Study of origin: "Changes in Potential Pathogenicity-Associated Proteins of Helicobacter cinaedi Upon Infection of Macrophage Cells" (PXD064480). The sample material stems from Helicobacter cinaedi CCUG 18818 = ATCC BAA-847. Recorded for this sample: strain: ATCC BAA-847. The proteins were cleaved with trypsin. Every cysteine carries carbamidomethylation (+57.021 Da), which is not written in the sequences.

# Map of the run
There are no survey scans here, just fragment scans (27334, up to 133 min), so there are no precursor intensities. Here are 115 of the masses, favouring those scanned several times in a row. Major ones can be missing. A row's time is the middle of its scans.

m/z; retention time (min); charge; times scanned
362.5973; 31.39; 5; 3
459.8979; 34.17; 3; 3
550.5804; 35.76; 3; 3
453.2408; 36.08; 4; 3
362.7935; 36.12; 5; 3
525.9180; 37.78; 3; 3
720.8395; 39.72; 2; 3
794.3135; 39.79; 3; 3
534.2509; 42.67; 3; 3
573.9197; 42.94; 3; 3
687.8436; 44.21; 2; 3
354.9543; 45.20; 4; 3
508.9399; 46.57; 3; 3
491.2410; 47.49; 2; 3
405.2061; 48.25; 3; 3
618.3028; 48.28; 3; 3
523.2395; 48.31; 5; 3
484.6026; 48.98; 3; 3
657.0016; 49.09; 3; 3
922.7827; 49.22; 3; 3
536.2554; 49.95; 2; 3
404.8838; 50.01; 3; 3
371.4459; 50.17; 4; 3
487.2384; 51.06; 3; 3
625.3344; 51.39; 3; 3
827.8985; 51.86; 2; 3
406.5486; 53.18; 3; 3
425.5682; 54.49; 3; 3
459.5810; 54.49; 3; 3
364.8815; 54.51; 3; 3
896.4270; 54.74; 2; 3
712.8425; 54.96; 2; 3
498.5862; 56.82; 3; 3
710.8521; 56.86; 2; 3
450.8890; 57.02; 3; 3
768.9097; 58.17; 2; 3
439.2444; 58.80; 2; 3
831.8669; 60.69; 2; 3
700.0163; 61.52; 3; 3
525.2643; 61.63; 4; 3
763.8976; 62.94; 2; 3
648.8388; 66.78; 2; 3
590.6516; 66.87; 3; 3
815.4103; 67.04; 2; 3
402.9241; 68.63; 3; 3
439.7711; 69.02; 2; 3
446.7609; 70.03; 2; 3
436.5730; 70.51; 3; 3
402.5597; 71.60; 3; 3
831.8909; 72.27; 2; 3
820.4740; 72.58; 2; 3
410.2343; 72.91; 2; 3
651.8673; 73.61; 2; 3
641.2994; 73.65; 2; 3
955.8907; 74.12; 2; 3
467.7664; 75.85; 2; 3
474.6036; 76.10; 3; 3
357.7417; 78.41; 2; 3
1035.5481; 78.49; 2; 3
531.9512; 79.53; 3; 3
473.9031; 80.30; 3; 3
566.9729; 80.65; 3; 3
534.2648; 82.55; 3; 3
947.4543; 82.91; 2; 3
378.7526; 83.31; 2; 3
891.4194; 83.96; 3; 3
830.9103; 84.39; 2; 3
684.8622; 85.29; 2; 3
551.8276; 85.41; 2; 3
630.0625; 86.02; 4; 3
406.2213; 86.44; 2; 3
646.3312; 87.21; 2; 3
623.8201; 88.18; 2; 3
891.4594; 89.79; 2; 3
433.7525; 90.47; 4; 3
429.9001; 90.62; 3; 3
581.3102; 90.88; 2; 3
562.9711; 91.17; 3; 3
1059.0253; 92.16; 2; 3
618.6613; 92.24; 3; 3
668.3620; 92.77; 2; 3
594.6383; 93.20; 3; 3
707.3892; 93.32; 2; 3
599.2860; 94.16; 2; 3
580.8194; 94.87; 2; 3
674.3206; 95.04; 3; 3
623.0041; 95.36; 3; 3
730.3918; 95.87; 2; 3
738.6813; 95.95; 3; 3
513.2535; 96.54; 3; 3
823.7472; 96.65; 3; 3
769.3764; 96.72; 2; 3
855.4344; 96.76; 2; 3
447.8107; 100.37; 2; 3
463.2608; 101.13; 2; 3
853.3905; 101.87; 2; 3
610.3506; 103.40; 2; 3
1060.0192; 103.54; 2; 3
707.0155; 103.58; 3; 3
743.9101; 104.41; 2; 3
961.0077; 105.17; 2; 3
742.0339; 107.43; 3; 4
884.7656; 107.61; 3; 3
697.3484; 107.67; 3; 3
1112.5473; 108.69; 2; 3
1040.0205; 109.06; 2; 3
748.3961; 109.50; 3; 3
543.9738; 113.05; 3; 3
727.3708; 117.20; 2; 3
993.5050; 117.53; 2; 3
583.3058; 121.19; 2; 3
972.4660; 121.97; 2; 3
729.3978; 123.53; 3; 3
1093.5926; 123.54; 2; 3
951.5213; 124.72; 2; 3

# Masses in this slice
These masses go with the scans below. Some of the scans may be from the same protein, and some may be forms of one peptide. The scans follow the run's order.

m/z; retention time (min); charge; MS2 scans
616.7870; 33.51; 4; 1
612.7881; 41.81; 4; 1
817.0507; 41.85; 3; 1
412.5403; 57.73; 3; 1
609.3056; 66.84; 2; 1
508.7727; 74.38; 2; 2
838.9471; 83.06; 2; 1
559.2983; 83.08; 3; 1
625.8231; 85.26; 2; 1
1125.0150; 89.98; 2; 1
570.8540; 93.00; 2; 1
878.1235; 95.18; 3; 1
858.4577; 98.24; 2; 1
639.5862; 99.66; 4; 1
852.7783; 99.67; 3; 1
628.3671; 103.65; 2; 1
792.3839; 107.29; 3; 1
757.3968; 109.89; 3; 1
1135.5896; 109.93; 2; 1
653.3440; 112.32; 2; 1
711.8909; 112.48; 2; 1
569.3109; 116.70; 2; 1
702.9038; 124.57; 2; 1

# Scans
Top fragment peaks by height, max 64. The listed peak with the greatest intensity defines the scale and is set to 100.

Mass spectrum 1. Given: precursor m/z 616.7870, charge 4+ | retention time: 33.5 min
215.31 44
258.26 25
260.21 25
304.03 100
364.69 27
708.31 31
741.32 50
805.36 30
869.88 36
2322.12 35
Annotation: 741.32 y12 2+, 805.36 y13 2+, 869.88 y14 2+
Possible peptides:
- IQEQNIEQSERENM[+15.9949]EGEKEK (uncertain, 60%)
Source protein: Transcription termination/antitermination protein NusA (nusA, A0AAI8MLH6), if the peptide is right

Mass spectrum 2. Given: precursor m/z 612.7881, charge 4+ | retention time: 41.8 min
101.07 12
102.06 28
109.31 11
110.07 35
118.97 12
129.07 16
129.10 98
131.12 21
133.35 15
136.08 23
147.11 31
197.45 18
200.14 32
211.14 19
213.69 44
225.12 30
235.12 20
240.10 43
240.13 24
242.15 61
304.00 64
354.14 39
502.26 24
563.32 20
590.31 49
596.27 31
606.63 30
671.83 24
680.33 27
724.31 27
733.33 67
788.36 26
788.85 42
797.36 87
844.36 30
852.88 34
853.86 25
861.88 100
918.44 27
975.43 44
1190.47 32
Annotation: 101.07 imm. Q, 102.06 imm. E, 129.10 y1-H2O, 147.11 y1, 225.12 b2-NH3, 242.15 b2, 590.31 y5, 596.27 b5-NH3, 733.33 y12 2+, 788.36 y13-H2O 2+, 788.85 y13-NH3 2+, 797.36 y13 2+, 852.88 y14-H2O 2+, 861.88 y14 2+, 918.44 y15 2+, 975.43 y16 2+
Possible peptides:
- IQEQNIEQSERENMEGEKEK (probable, 90%)
Source protein: Transcription termination/antitermination protein NusA (nusA, A0AAI8MLH6)

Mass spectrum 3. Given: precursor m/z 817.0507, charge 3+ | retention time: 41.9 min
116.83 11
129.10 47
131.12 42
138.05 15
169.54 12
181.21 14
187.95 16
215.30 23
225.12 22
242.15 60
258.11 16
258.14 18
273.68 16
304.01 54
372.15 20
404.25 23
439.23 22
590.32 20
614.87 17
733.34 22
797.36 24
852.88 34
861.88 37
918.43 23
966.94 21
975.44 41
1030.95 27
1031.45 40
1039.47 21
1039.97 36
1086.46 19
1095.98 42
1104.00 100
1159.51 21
Annotation: 129.10 y1-H2O, 225.12 b2-NH3, 242.15 b2, 258.11 int. QE, 258.14 y2-H2O, 372.15 int. EQN, 404.25 y3, 590.32 y5, 733.34 y12 2+, 797.36 y13 2+, 852.88 y14-H2O 2+, 861.88 y14 2+, 918.43 y15 2+, 966.94 y16-NH3 2+, 975.44 y16 2+, 1030.95 y17-NH3 2+, 1039.47 y17 2+, 1039.97 y17 2+ iso1, 1104.00 y18 2+, 1159.51 y19-NH3 2+
Possible peptides:
- IQEQNIEQSERENMEGEKEK at M+1 (probable, 90%)
Source protein: Transcription termination/antitermination protein NusA (nusA, A0AAI8MLH6)

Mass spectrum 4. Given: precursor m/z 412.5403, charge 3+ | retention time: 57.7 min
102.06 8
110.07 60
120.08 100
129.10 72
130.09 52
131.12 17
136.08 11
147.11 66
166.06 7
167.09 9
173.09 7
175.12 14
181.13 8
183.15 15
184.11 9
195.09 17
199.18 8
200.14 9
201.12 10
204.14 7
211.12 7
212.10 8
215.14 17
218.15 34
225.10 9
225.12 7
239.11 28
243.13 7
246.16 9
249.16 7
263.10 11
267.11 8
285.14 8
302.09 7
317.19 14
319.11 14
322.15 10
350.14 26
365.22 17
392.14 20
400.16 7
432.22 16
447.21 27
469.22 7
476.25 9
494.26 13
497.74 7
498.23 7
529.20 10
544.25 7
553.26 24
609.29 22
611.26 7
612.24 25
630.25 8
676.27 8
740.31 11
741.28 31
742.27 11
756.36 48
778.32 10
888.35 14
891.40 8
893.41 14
Annotation: 102.06 imm. E, 110.07 imm. H, 120.08 imm. F, 129.10 y1-H2O, 130.09 y1-NH3, 147.11 y1, 200.14 y2-H2O, 201.12 y2-NH3, 211.12 int. TH-CO, 218.15 y2, 225.12 b2-NH3, 239.11 int. TH, 263.10 int. FD, 285.14 int. HF, 365.22 y3, 392.14 int. FDE, 400.16 int. HFD, 447.21 y7 2+, 476.25 y4-H2O, 494.26 y4, 497.74 y8 2+, 529.20 int. HFDE, 553.26 y9-NH3 2+, 609.29 y5, 756.36 y6, 893.41 y7
Possible peptides:
- LQTHFDEFAK (secure, 99%)
Source protein: Arylsulfatase (HCBAA847_1896, A0AAI8QGX2)

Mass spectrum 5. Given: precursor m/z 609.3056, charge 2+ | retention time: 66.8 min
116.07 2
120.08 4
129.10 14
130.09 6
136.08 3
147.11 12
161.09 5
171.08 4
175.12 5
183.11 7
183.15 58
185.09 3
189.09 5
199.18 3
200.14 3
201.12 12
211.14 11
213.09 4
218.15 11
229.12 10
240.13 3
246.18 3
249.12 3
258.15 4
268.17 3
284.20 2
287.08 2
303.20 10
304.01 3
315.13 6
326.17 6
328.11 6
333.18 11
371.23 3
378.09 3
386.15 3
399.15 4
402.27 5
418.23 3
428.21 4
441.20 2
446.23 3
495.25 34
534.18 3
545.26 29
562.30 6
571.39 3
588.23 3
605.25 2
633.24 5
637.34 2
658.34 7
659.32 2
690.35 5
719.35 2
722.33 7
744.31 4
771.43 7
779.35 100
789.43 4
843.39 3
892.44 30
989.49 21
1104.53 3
Annotation: 129.10 y1-H2O, 130.09 y1-NH3, 147.11 y1, 183.15 int. PI-CO, 185.09 int. DP-CO, 201.12 a2, 211.14 int. PI, 213.09 int. DP, 229.12 b2, 246.18 y2, 268.17 int. PIG, 303.20 y3, 326.17 b3, 378.09 int. GCC, 402.27 y4, 495.25 y9 2+, 562.30 y5, 588.23 int. PIGCC, 722.33 y6, 779.35 y7, 892.44 y8, 989.49 y9, 1104.53 y10
Possible peptides:
- IDPIGCCVGVK (secure, 99%)
Source protein: Transcription termination/antitermination protein NusA (nusA, A0AAI8MLH6)

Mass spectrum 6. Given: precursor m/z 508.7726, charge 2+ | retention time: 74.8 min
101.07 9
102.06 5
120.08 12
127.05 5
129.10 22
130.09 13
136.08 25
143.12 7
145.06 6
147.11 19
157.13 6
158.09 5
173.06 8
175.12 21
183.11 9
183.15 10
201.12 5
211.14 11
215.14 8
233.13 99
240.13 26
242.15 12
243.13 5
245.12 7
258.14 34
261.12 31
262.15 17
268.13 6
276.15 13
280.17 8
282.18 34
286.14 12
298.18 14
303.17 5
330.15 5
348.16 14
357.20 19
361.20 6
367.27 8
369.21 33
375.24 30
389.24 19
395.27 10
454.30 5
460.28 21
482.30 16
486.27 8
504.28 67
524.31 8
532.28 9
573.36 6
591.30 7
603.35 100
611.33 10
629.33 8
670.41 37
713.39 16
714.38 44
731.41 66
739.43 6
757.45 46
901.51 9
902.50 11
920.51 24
Annotation: 101.07 imm. Q, 102.06 imm. E, 145.06 a2, 158.09 y1-NH3, 173.06 b2, 175.12 y1, 245.12 y2-NH3, 258.14 a3, 262.15 y2, 268.13 b3-H2O, 286.14 b3, 357.20 y6-H2O 2+, 375.24 y3, 486.27 y4-H2O, 504.28 y4, 603.35 y5, 713.39 y6-H2O, 714.38 y6-NH3, 731.41 y6, 901.51 y8
Possible peptides:
- N[+0.9840]GLQVELSR (secure, 98%)
Source protein: Transcription termination/antitermination protein NusA (nusA, A0AAI8MLH6)

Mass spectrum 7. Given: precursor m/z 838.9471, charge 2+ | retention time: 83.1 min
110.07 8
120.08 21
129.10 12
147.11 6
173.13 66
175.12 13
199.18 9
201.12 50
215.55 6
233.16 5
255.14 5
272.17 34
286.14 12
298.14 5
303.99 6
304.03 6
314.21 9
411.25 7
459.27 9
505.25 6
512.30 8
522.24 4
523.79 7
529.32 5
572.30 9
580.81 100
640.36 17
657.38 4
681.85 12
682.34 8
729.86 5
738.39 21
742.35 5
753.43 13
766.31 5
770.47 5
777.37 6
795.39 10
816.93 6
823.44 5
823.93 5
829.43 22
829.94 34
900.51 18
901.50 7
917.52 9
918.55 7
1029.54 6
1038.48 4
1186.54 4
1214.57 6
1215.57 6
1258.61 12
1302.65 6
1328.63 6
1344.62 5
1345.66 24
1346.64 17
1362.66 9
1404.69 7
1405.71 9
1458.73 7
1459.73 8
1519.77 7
Annotation: 120.08 imm. F, 173.13 a2, 175.12 y1, 201.12 b2, 255.14 y2-NH3, 272.17 y2, 314.21 b3, 411.25 y3-NH3, 459.27 y7 2+, 512.30 y4-NH3, 523.79 y8 2+, 529.32 y4, 572.30 y9-NH3 2+, 580.81 y9 2+, 640.36 y5-NH3, 657.38 y5, 681.85 y11 2+, 729.86 y12-NH3 2+, 738.39 y12 2+, 753.43 y6-NH3, 770.47 y6, 829.43 parent-H2O 2+, 829.94 parent-NH3 2+, 900.51 y7-NH3, 917.52 y7, 1029.54 y8-NH3, 1258.61 y10-NH3, 1345.66 y11-NH3, 1362.66 y11, 1404.69 b12, 1405.71 b12 iso1, 1458.73 y12-NH3, 1459.73 y12-NH3 iso1
Possible peptides:
- SILSDNEFLQTRPR at M+1 (secure, 99%)
Source protein: Arylsulfatase (HCBAA847_1896, A0AAI8QGX2)

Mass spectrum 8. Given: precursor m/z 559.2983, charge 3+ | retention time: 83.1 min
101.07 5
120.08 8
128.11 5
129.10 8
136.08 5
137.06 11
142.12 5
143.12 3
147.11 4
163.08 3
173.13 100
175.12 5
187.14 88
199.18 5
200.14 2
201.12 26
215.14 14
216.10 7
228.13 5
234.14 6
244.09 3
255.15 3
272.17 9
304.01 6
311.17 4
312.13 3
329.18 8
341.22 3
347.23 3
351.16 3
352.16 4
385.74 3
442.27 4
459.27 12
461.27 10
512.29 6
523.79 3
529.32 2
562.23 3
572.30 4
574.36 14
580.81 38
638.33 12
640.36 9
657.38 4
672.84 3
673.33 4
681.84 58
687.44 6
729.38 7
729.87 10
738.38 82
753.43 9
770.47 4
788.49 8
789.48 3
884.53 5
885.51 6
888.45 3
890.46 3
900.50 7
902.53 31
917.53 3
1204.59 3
Annotation: 101.07 imm. Q, 120.08 imm. F, 173.13 a2, 175.12 y1, 201.12 b2, 216.10 int. NE-CO, 244.09 int. NE, 255.15 y2-NH3, 272.17 y2, 385.74 y6 2+, 459.27 y7 2+, 512.29 y4-NH3, 523.79 y8 2+, 529.32 y4, 572.30 y9-NH3 2+, 580.81 y9 2+, 638.33 y10 2+, 640.36 y5-NH3, 657.38 y5, 672.84 y11-H2O 2+, 673.33 y11-NH3 2+, 681.84 y11 2+, 729.38 y12-H2O 2+, 729.87 y12-NH3 2+, 738.38 y12 2+, 753.43 y6-NH3, 770.47 y6, 900.50 y7-NH3, 917.53 y7
Possible peptides:
- SILSDNEFLQTRPR (secure, 99%)
Source protein: Arylsulfatase (HCBAA847_1896, A0AAI8QGX2)

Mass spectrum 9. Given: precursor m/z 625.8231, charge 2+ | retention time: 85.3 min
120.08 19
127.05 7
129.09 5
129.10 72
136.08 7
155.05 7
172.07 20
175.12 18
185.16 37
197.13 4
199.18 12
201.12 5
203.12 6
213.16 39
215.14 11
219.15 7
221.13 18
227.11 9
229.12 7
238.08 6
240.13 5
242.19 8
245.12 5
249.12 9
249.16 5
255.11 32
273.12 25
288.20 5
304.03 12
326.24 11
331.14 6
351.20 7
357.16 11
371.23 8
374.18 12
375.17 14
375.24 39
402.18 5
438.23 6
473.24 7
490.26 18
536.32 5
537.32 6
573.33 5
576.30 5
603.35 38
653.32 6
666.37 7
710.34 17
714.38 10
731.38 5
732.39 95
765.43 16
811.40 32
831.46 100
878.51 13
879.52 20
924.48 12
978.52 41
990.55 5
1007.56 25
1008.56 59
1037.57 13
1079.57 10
Annotation: 120.08 imm. F, 155.05 b2-NH3, 172.07 b2, 175.12 y1, 201.12 int. SI, 221.13 int. TF-CO, 229.12 int. VE, 245.12 a3, 249.12 int. TF, 255.11 b3-H2O, 273.12 b3, 288.20 y2, 375.24 y3, 402.18 b4-H2O, 490.26 y4, 603.35 y5, 714.38 y6-H2O, 732.39 y6, 831.46 y7, 978.52 y8, 1079.57 y9
Possible peptides:
- GNTFVEIDSIR (secure, 99%)
Source protein: Transcription termination/antitermination protein NusA (nusA, A0AAI8MLH6)
Probably co-isolated: VILITGGTGSFGK, 2+, precursor 625.36. Ions: 213.16 b2, 326.24 b3, 351.20 y3, 438.23 y4, 653.32 y7, 710.34 y8, 811.40 y9, 924.48 y10

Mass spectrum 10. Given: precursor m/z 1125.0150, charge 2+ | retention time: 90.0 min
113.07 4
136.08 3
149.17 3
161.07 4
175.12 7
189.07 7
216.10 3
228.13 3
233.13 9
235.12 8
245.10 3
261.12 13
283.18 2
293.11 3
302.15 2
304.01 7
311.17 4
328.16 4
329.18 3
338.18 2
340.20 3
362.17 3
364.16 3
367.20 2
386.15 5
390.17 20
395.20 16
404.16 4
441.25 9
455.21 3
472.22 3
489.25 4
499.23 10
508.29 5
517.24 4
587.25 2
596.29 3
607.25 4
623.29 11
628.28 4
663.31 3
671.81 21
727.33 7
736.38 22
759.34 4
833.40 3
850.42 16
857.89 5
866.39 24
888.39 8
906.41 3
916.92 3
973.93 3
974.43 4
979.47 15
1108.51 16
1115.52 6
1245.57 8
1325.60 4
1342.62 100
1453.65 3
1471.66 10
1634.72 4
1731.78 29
Annotation: -
Possible peptides: unidentified

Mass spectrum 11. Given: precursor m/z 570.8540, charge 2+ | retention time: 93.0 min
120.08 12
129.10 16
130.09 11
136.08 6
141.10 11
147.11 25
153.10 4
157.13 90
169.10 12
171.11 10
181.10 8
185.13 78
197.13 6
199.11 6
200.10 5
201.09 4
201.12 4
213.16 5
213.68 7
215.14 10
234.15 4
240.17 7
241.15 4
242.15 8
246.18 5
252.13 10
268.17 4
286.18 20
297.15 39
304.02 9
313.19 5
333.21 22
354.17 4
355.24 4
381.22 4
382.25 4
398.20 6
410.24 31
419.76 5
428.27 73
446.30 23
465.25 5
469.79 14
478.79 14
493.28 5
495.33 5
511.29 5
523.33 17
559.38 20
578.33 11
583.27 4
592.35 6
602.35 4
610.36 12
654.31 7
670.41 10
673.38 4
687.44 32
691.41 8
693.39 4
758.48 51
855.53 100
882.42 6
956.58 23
Annotation: 129.10 y1-H2O, 130.09 y1-NH3, 141.10 int. PA-CO, 147.11 y1, 157.13 a2, 169.10 int. PA, 171.11 int. TP-CO, 181.10 int. TP-H2O, 185.13 b2, 197.13 int. LT-H2O, 199.11 int. TP, 200.10 int. AQ, 201.12 int. LS, 215.14 int. LT, 242.15 int. QI, 246.18 y2, 268.17 b3-H2O, 286.18 b3, 297.15 int. PAQ, 313.19 int. AQI, 333.21 y3, 355.24 int. QIL, 398.20 int. TPAQ, 410.24 int. PAQI, 419.76 y8-NH3 2+, 428.27 y8 2+, 446.30 y4, 469.79 y9-H2O 2+, 478.79 y9 2+, 523.33 int. PAQIL, 559.38 y5, 610.36 int. PAQILS, 670.41 y6-NH3, 687.44 y6, 758.48 y7, 855.53 y8, 956.58 y9
Possible peptides:
- ALTPAQILSVK (secure, 99%)
Source protein: Transcription termination/antitermination protein NusA (nusA, A0AAI8MLH6)

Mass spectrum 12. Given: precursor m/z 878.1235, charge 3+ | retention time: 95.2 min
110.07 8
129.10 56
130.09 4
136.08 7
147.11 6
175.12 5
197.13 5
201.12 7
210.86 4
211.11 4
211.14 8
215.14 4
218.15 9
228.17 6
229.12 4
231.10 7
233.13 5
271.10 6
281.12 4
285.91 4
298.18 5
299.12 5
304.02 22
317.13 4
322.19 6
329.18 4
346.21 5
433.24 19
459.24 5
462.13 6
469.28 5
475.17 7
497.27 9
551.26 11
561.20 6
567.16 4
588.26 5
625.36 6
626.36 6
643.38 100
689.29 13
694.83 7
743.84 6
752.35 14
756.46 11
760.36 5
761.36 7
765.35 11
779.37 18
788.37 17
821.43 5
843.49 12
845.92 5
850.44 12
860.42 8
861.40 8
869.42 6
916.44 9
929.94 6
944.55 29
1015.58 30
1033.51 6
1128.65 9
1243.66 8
Annotation: 129.10 y1-H2O, 130.09 y1-NH3, 147.11 y1, 197.13 int. LT-H2O, 201.12 y2-NH3, 211.14 b2-NH3, 215.14 int. LT, 218.15 y2, 228.17 b2, 229.12 int. DL, 231.10 int. TE, 298.18 int. SIP, 322.19 y6 2+, 329.18 y3-NH3, 346.21 y3, 433.24 y4, 459.24 b4, 462.13 int. CADD, 475.17 int. TEED, 497.27 int. PLSQA, 625.36 y6-H2O, 626.36 y6-NH3, 643.38 y6, 689.29 b6, 694.83 b12 2+, 743.84 b13-NH3 2+, 752.35 b13 2+, 756.46 y7, 760.36 a7, 788.37 b7, 843.49 y8, 916.44 b8, 929.94 b17-NH3 2+, 944.55 y9, 1015.58 y10, 1128.65 y11
Possible peptides:
- KVCADDVKLTEEDLATSIPLSQAK at M+1 (secure, 99%)
Source protein: Transcription termination/antitermination protein NusA (nusA, A0AAI8MLH6)

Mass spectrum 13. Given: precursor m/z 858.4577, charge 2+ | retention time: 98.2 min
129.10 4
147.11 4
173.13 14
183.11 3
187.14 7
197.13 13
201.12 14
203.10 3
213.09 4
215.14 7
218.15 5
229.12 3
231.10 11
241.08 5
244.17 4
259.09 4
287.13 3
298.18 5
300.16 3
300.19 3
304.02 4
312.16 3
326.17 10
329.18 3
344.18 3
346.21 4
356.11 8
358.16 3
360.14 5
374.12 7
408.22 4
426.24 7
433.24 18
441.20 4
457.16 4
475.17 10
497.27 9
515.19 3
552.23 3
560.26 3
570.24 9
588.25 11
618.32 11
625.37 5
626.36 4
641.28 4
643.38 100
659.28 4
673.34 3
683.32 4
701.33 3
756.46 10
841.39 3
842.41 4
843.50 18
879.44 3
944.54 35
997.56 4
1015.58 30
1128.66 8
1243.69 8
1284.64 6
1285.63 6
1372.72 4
Annotation: 129.10 y1-H2O, 147.11 y1, 187.14 a2, 197.13 b2-H2O, 201.12 y2-NH3, 203.10 int. TE-CO, 213.09 int. TE-H2O, 215.14 b2, 218.15 y2, 229.12 int. DL, 231.10 int. TE, 241.08 int. EE-H2O, 259.09 int. EE, 287.13 int. SQA, 298.18 int. SIP, 300.16 int. DLA, 326.17 b3-H2O, 329.18 y3-NH3, 344.18 b3, 346.21 y3, 356.11 int. EED-H2O, 358.16 int. EDL, 360.14 int. TEE, 374.12 int. EED, 426.24 int. PLSQ, 433.24 y4, 475.17 int. TEED, 497.27 int. PLSQA, 560.26 a5, 570.24 b5-H2O, 588.25 b5, 625.37 y6-H2O, 643.38 y6, 673.34 a6, 683.32 b6-H2O, 701.33 b6, 756.46 y7, 843.50 y8, 944.54 y9, 997.56 y10-H2O, 1015.58 y10, 1128.66 y11, 1243.69 y12, 1372.72 y13
Possible peptides:
- LTEEDLATSIPLSQAK (secure, 99%)
Source protein: Transcription termination/antitermination protein NusA (nusA, A0AAI8MLH6)

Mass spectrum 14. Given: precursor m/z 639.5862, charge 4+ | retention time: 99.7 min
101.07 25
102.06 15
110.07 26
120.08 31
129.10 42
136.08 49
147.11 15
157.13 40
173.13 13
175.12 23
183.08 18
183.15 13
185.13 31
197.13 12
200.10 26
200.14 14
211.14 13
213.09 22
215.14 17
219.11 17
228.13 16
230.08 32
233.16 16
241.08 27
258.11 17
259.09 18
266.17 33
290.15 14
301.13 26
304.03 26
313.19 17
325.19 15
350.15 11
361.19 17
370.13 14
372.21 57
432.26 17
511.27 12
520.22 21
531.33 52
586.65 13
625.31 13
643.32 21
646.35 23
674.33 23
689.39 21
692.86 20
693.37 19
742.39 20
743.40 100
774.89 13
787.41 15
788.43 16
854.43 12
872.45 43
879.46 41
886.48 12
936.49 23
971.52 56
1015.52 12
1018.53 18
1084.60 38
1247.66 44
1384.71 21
Annotation: 101.07 imm. Q, 102.06 imm. E, 110.07 imm. H, 136.08 imm. Y, 157.13 a2, 175.12 y1, 183.15 int. PL-CO, 185.13 b2, 200.10 int. AQ, 200.14 int. IN-CO, 211.14 int. PL, 213.09 int. PD, 228.13 int. IN, 241.08 int. EE-H2O, 258.11 int. QE, 259.09 int. EE, 266.17 y4 2+, 301.13 int. YH, 313.19 b3, 325.19 int. INP, 372.21 y6 2+, 432.26 y3, 511.27 int. PLYH, 531.33 y4, 586.65 y14 3+, 646.35 y5, 674.33 int. PLYHY, 692.86 y11 2+, 743.40 y6, 787.41 int. PLYHYI, 854.43 y7-H2O, 872.45 y7, 879.46 y14 2+, 936.49 y15 2+, 971.52 y8, 1084.60 y9, 1247.66 y10, 1384.71 y11
Possible peptides:
- IAQEEINPLYHYIVEPDVKER (secure, 99%)
Source protein: Transcription termination/antitermination protein NusA (nusA, A0AAI8MLH6)

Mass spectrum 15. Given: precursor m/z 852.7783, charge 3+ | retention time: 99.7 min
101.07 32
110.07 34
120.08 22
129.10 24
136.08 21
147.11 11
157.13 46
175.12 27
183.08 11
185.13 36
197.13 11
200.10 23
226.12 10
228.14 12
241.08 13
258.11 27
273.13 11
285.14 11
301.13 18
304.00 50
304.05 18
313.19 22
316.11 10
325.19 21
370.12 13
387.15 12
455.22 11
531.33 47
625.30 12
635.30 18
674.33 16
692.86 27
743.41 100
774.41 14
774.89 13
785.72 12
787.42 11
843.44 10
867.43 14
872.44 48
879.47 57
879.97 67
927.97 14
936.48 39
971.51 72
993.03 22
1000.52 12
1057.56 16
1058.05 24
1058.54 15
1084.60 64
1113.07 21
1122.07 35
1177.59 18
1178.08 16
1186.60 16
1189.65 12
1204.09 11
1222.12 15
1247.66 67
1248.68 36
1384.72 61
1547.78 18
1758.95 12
Annotation: 101.07 imm. Q, 110.07 imm. H, 136.08 imm. Y, 157.13 a2, 175.12 y1, 185.13 b2, 200.10 int. AQ, 228.14 int. IN, 258.11 int. QE, 273.13 int. YH-CO, 301.13 int. YH, 313.19 b3, 325.19 int. INP, 387.15 int. QEE, 531.33 y4, 674.33 int. PLYHY, 692.86 y11 2+, 743.41 y6, 774.41 y12 2+, 787.42 int. PLYHYI, 872.44 y7, 879.47 y14 2+, 879.97 y14 2+ iso1, 927.97 y15-NH3 2+, 936.48 y15 2+, 971.51 y8, 993.03 y16 2+, 1057.56 y17 2+, 1084.60 y9, 1113.07 y18-H2O 2+, 1122.07 y18 2+, 1177.59 y19-NH3 2+, 1247.66 y10, 1384.72 y11, 1547.78 y12
Possible peptides:
- IAQEEINPLYHYIVEPDVKER at M+1 (secure, 99%)
Source protein: Transcription termination/antitermination protein NusA (nusA, A0AAI8MLH6)

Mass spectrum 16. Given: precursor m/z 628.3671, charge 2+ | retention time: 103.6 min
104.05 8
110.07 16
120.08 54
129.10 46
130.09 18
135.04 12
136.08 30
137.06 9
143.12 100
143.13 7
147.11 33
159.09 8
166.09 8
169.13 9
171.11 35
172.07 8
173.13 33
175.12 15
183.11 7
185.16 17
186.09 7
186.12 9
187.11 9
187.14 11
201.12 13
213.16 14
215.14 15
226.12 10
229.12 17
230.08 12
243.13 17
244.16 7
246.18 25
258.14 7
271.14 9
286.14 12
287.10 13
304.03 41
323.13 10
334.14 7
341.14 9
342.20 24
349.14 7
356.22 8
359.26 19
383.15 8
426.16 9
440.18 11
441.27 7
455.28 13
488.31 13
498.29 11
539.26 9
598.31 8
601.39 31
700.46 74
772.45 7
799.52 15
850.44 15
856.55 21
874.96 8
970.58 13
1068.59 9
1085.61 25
Annotation: 129.10 y1-H2O, 130.09 y1-NH3, 143.12 a2, 147.11 y1, 171.11 b2, 185.16 int. VL-CO, 201.12 int. LD-CO, 213.16 int. VL, 215.14 int. LE-CO, 229.12 int. LD, 230.08 int. DN, 243.13 int. LE, 246.18 y2, 258.14 a3, 286.14 b3, 287.10 int. DNG, 342.20 int. VLE, 356.22 int. LEI, 359.26 y3, 383.15 b4-NH3, 440.18 b5-NH3, 441.27 int. VVLE, 455.28 int. VLEI, 488.31 y4, 601.39 y5, 700.46 y6, 799.52 y7, 856.55 y8, 970.58 y9, 1068.59 y10-NH3, 1085.61 y10
Possible peptides:
- GLDNGVVLEIVK (secure, 99%)
Source protein: Transcription termination/antitermination protein NusA (nusA, A0AAI8MLH6)

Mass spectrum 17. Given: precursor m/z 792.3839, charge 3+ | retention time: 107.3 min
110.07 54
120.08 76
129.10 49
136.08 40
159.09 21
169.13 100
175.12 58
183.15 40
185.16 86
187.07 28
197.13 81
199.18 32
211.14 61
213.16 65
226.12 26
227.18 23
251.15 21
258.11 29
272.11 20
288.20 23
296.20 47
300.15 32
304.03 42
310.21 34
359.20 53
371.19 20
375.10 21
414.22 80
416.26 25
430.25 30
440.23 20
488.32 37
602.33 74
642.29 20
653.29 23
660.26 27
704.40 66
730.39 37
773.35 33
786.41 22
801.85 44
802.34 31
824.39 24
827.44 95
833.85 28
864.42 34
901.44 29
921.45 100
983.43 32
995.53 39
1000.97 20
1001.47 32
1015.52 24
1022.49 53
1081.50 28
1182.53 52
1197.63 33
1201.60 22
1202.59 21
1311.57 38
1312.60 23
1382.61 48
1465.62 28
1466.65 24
Annotation: -
Possible peptides: unassigned

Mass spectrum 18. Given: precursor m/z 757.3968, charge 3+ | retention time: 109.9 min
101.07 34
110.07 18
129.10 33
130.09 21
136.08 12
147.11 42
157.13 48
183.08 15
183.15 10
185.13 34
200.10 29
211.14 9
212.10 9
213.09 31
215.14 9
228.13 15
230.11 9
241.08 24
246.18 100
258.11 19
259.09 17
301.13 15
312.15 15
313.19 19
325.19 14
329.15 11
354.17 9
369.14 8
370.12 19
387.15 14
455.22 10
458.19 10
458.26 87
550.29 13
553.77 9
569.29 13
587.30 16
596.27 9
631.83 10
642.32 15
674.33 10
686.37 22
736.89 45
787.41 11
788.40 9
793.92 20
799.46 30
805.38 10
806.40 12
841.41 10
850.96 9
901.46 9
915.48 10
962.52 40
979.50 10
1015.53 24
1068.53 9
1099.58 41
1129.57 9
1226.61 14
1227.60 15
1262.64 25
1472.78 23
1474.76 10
Compared with scan 14, the neutral mass is about 285.15 Da lighter. The peaks in common include scan 14's b2 and b3. Moved by the same mass: that scan's y3 to 147.11 (y1 here), y4 to 246.18 (y2 here), y6 to 458.26 (y4 here), y7 to 587.30 (y5 here), y8 to 686.37 (y6 here).
Annotation: 101.07 imm. Q, 110.07 imm. H, 129.10 y1-H2O, 130.09 y1-NH3, 136.08 imm. Y, 147.11 y1, 157.13 a2, 183.15 int. PL-CO, 185.13 b2, 200.10 int. AQ, 211.14 int. PL, 212.10 int. NP, 213.09 int. PD, 228.13 int. IN, 230.11 int. QE-CO, 241.08 int. EE-H2O, 246.18 y2, 258.11 int. QE, 259.09 int. EE, 301.13 int. YH, 312.15 int. PDV, 313.19 b3, 325.19 int. INP, 329.15 int. AQE, 387.15 int. QEE, 458.19 int. AQEE, 458.26 y4, 550.29 y9 2+, 569.29 y5-H2O, 587.30 y5, 631.83 y10 2+, 674.33 int. PLYHY, 686.37 y6, 736.89 y12 2+, 787.41 int. PLYHYI, 793.92 y13 2+, 799.46 y7, 962.52 y8, 979.50 y16 2+, 1099.58 y9, 1262.64 y10, 1472.78 y12
Possible peptides:
- IAQEEINPLYHYIVEPDVK (secure, 99%)
Source protein: Transcription termination/antitermination protein NusA (nusA, A0AAI8MLH6)

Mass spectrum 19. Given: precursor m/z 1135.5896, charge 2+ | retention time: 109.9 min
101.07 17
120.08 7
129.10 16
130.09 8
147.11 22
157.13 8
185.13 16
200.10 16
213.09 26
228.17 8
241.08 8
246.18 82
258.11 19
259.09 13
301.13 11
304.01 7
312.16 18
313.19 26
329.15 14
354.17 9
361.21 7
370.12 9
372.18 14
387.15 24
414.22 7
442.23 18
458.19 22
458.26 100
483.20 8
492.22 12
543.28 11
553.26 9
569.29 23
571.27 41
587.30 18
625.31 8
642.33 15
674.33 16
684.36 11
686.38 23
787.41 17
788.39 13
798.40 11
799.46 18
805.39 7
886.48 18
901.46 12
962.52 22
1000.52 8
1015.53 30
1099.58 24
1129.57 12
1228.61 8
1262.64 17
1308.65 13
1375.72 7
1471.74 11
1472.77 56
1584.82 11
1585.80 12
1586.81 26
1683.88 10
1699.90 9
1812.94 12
Same neutral mass as scan 18, in a different charge state and at about the same time. The peaks in common include that scan's y4, y5, y6, y7, y8, y9, y10 and y12.
Annotation: 101.07 imm. Q, 129.10 y1-H2O, 130.09 y1-NH3, 147.11 y1, 157.13 a2, 185.13 b2, 200.10 int. AQ, 213.09 int. PD, 228.17 y2-H2O, 241.08 int. EE-H2O, 246.18 y2, 258.11 int. QE, 259.09 int. EE, 301.13 int. YH, 312.16 int. PDV, 313.19 b3, 329.15 int. AQE, 354.17 int. EEI-H2O, 361.21 y3, 372.18 int. EEI, 387.15 int. QEE, 442.23 b4, 458.19 int. AQEE, 458.26 y4, 543.28 a5, 553.26 b5-H2O, 569.29 y5-H2O, 571.27 b5, 587.30 y5, 674.33 int. PLYHY, 684.36 b6, 686.38 y6, 787.41 int. PLYHYI, 798.40 b7, 799.46 y7, 962.52 y8, 1099.58 y9, 1262.64 y10, 1308.65 b11, 1375.72 y11, 1471.74 b12, 1472.77 y12, 1584.82 b13, 1586.81 y13, 1683.88 b14, 1699.90 y14, 1812.94 b15
Possible peptides:
- IAQEEINPLYHYIVEPDVK (secure, 99%)
Source protein: Transcription termination/antitermination protein NusA (nusA, A0AAI8MLH6)

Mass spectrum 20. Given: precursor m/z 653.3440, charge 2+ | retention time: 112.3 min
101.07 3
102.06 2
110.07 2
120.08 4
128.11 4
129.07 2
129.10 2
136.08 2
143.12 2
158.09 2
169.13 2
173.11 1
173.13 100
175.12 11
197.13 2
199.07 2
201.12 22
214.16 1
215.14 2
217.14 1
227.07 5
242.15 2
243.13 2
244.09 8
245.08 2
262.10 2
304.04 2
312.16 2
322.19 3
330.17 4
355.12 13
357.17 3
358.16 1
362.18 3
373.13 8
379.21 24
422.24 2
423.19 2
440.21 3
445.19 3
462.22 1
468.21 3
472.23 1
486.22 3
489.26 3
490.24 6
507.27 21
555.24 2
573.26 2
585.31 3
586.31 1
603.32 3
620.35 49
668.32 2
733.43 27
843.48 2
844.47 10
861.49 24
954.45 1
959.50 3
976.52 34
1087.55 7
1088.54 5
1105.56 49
Annotation: 101.07 imm. Q, 102.06 imm. E, 120.08 imm. F, 158.09 y1-NH3, 173.13 a2, 175.12 y1, 201.12 b2, 214.16 int. QI-CO, 215.14 int. IE-CO, 227.07 int. ED-H2O, 242.15 int. QI, 243.13 int. IE, 244.09 int. DQ, 245.08 int. ED, 312.16 b3-H2O, 322.19 y2, 330.17 b3, 355.12 int. EDQ-H2O, 357.17 int. DQI, 358.16 int. IED, 362.18 y3-NH3, 373.13 int. EDQ, 379.21 y3, 445.19 b4, 486.22 int. IEDQ, 489.26 y4-H2O, 490.24 y4-NH3, 507.27 y4, 555.24 b5-H2O, 573.26 b5, 620.35 y5, 668.32 b6-H2O, 733.43 y6, 844.47 y7-NH3, 861.49 y7, 959.50 y8-NH3, 976.52 y8, 1087.55 y9-H2O, 1088.54 y9-NH3, 1105.56 y9
Possible peptides:
- SIEDQILQGFR (secure, 99%)
Source protein: Transcription termination/antitermination protein NusA (nusA, A0AAI8MLH6)

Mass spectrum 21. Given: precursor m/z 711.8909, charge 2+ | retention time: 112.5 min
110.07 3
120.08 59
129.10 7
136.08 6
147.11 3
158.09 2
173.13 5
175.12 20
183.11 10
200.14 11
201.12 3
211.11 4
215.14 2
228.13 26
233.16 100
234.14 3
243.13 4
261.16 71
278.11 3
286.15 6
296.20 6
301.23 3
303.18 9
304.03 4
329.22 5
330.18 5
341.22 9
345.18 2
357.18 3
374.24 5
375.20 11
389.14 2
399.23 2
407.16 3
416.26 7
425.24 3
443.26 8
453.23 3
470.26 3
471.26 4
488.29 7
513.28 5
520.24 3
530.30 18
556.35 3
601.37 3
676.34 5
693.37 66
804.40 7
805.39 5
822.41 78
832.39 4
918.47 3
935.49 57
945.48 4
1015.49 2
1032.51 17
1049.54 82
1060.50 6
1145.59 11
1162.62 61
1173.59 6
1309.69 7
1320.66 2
Annotation: 120.08 imm. F, 136.08 imm. Y, 158.09 y1-NH3, 175.12 y1, 200.14 int. LN-CO, 215.14 int. LE-CO, 228.13 int. LN, 233.16 a2, 243.13 int. LE, 261.16 b2, 278.11 int. YN, 286.15 y2-NH3, 303.18 y2, 341.22 int. LNL, 357.18 int. NLE, 374.24 b3, 375.20 int. FLN, 389.14 int. EYN-H2O, 399.23 y3-NH3, 407.16 int. EYN, 416.26 y3, 470.26 int. LNLE, 471.26 b4-NH3, 488.29 b4, 513.28 y4-NH3, 520.24 int. NLEY, 530.30 y4, 601.37 b5, 676.34 y5-NH3, 693.37 y5, 804.40 y6-H2O, 805.39 y6-NH3, 822.41 y6, 918.47 y7-NH3, 935.49 y7, 1032.51 y8-NH3, 1049.54 y8, 1145.59 y9-NH3, 1162.62 y9, 1309.69 y10
Possible peptides:
- LFLNLEYNLQR (secure, 99%)
Source protein: Transcription termination/antitermination protein NusA (nusA, A0AAI8MLH6)

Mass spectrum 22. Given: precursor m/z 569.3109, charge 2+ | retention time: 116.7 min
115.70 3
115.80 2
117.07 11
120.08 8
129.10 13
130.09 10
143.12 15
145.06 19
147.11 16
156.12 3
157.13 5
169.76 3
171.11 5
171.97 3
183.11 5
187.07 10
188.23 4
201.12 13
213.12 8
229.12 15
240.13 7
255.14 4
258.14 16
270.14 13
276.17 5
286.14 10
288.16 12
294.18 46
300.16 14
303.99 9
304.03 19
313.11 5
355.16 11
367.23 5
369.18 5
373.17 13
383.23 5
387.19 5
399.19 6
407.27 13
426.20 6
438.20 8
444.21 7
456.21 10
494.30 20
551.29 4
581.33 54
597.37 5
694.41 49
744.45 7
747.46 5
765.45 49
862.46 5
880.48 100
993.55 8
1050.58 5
Annotation: 117.07 a2, 120.08 imm. F, 129.10 y1-H2O, 130.09 y1-NH3, 143.12 int. GL-CO, 145.06 b2, 147.11 y1, 171.11 int. GL, 183.11 int. LS-H2O, 187.07 int. DA, 201.12 int. LS, 229.12 int. LD, 240.13 b3-H2O, 258.14 b3, 270.14 int. LSS-H2O, 276.17 y2-H2O, 286.14 int. GLD, 288.16 int. LSS, 294.18 y2, 300.16 int. LDA, 355.16 b4-H2O, 373.17 b4, 383.23 y7 2+, 387.19 int. DALS, 407.27 y3, 426.20 b5-H2O, 444.21 b5, 494.30 y4, 581.33 y5, 694.41 y6, 765.45 y7, 880.48 y8, 1050.58 y10
Possible peptides:
- SGLDALSSLFK (secure, 99%)
Source protein: Transcription termination/antitermination protein NusA (nusA, A0AAI8MLH6)

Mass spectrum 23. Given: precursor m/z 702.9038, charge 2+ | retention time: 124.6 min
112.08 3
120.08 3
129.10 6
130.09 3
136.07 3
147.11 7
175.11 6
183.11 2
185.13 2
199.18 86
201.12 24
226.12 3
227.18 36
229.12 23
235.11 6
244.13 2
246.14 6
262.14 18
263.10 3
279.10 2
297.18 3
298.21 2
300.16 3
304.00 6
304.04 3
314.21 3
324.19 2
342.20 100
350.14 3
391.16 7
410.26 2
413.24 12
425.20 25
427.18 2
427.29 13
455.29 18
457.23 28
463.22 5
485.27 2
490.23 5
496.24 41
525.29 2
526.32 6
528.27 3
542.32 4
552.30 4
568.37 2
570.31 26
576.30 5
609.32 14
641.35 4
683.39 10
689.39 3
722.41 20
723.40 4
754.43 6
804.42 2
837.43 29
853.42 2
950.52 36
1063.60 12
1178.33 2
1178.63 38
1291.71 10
Annotation: 129.10 y1-H2O, 130.09 y1-NH3, 136.07 imm. Y, 147.11 y1, 185.13 int. IA, 199.18 a2, 201.12 int. LD-CO, 227.18 b2, 229.12 int. LD, 235.11 int. AY, 244.13 y2-H2O, 262.14 y2, 279.10 int. YD, 298.21 int. LIA, 314.21 a3, 324.19 b3-H2O, 342.20 b3, 350.14 int. AYD, 413.24 int. DLIA, 425.20 y3, 427.29 a4, 455.29 b4, 457.23 int. DIID, 463.22 int. IAYD, 496.24 y4, 568.37 b5, 609.32 y5, 683.39 b6, 722.41 y6, 837.43 y7, 950.52 y8, 1063.60 y9, 1178.63 y10, 1291.71 y11
Possible peptides:
- ILDIIDLIAYDK (secure, 99%)
Source protein: Transcription termination/antitermination protein NusA (nusA, A0AAI8MLH6)

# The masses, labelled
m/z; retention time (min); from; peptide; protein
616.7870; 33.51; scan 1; IQEQNIEQSERENM[+15.9949]EGEKEK (uncertain); nusA, if the peptide is right
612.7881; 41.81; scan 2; IQEQNIEQSERENMEGEKEK; nusA
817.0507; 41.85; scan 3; IQEQNIEQSERENMEGEKEK at M+1; nusA
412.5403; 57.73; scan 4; LQTHFDEFAK; Arylsulfatase (A0AAI8QGX2)
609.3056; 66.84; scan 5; IDPIGCCVGVK; nusA
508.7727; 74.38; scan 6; N[+0.9840]GLQVELSR; nusA
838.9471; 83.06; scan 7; SILSDNEFLQTRPR at M+1; Arylsulfatase (A0AAI8QGX2)
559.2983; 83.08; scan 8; SILSDNEFLQTRPR; Arylsulfatase (A0AAI8QGX2)
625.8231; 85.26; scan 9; GNTFVEIDSIR; nusA
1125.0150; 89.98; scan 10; unlabelled; -
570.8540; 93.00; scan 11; ALTPAQILSVK; nusA
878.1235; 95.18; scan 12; KVCADDVKLTEEDLATSIPLSQAK at M+1; nusA
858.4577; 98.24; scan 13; LTEEDLATSIPLSQAK; nusA
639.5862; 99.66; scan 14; IAQEEINPLYHYIVEPDVKER; nusA
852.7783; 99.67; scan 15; IAQEEINPLYHYIVEPDVKER at M+1; nusA
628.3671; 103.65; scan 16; GLDNGVVLEIVK; nusA
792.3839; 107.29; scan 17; unlabelled; -
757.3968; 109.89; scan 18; IAQEEINPLYHYIVEPDVK; nusA
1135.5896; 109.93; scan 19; IAQEEINPLYHYIVEPDVK; nusA
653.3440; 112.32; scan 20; SIEDQILQGFR; nusA
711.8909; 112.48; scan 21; LFLNLEYNLQR; nusA
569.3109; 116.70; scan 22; SGLDALSSLFK; nusA
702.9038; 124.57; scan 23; ILDIIDLIAYDK; nusA

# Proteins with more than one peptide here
- Scans 2, 3, 5, 6, 9, 11, 12, 13, 14, 15, 16, 18, 19, 20, 21, 22 and 23: 14 peptides of Transcription termination/antitermination protein NusA (nusA, A0AAI8MLH6). These scans cover residues 4-27, 33-53, 62-85, 113-134, 152-162, 194-202, 248-258, 290-320 and 387-397 of its 398 residues. Scan 1 may belong here too.
- Scans 4, 7 and 8: 2 peptides of Arylsulfatase (HCBAA847_1896, A0AAI8QGX2). These scans cover residues 211-220 and 555-568 of its 589 residues.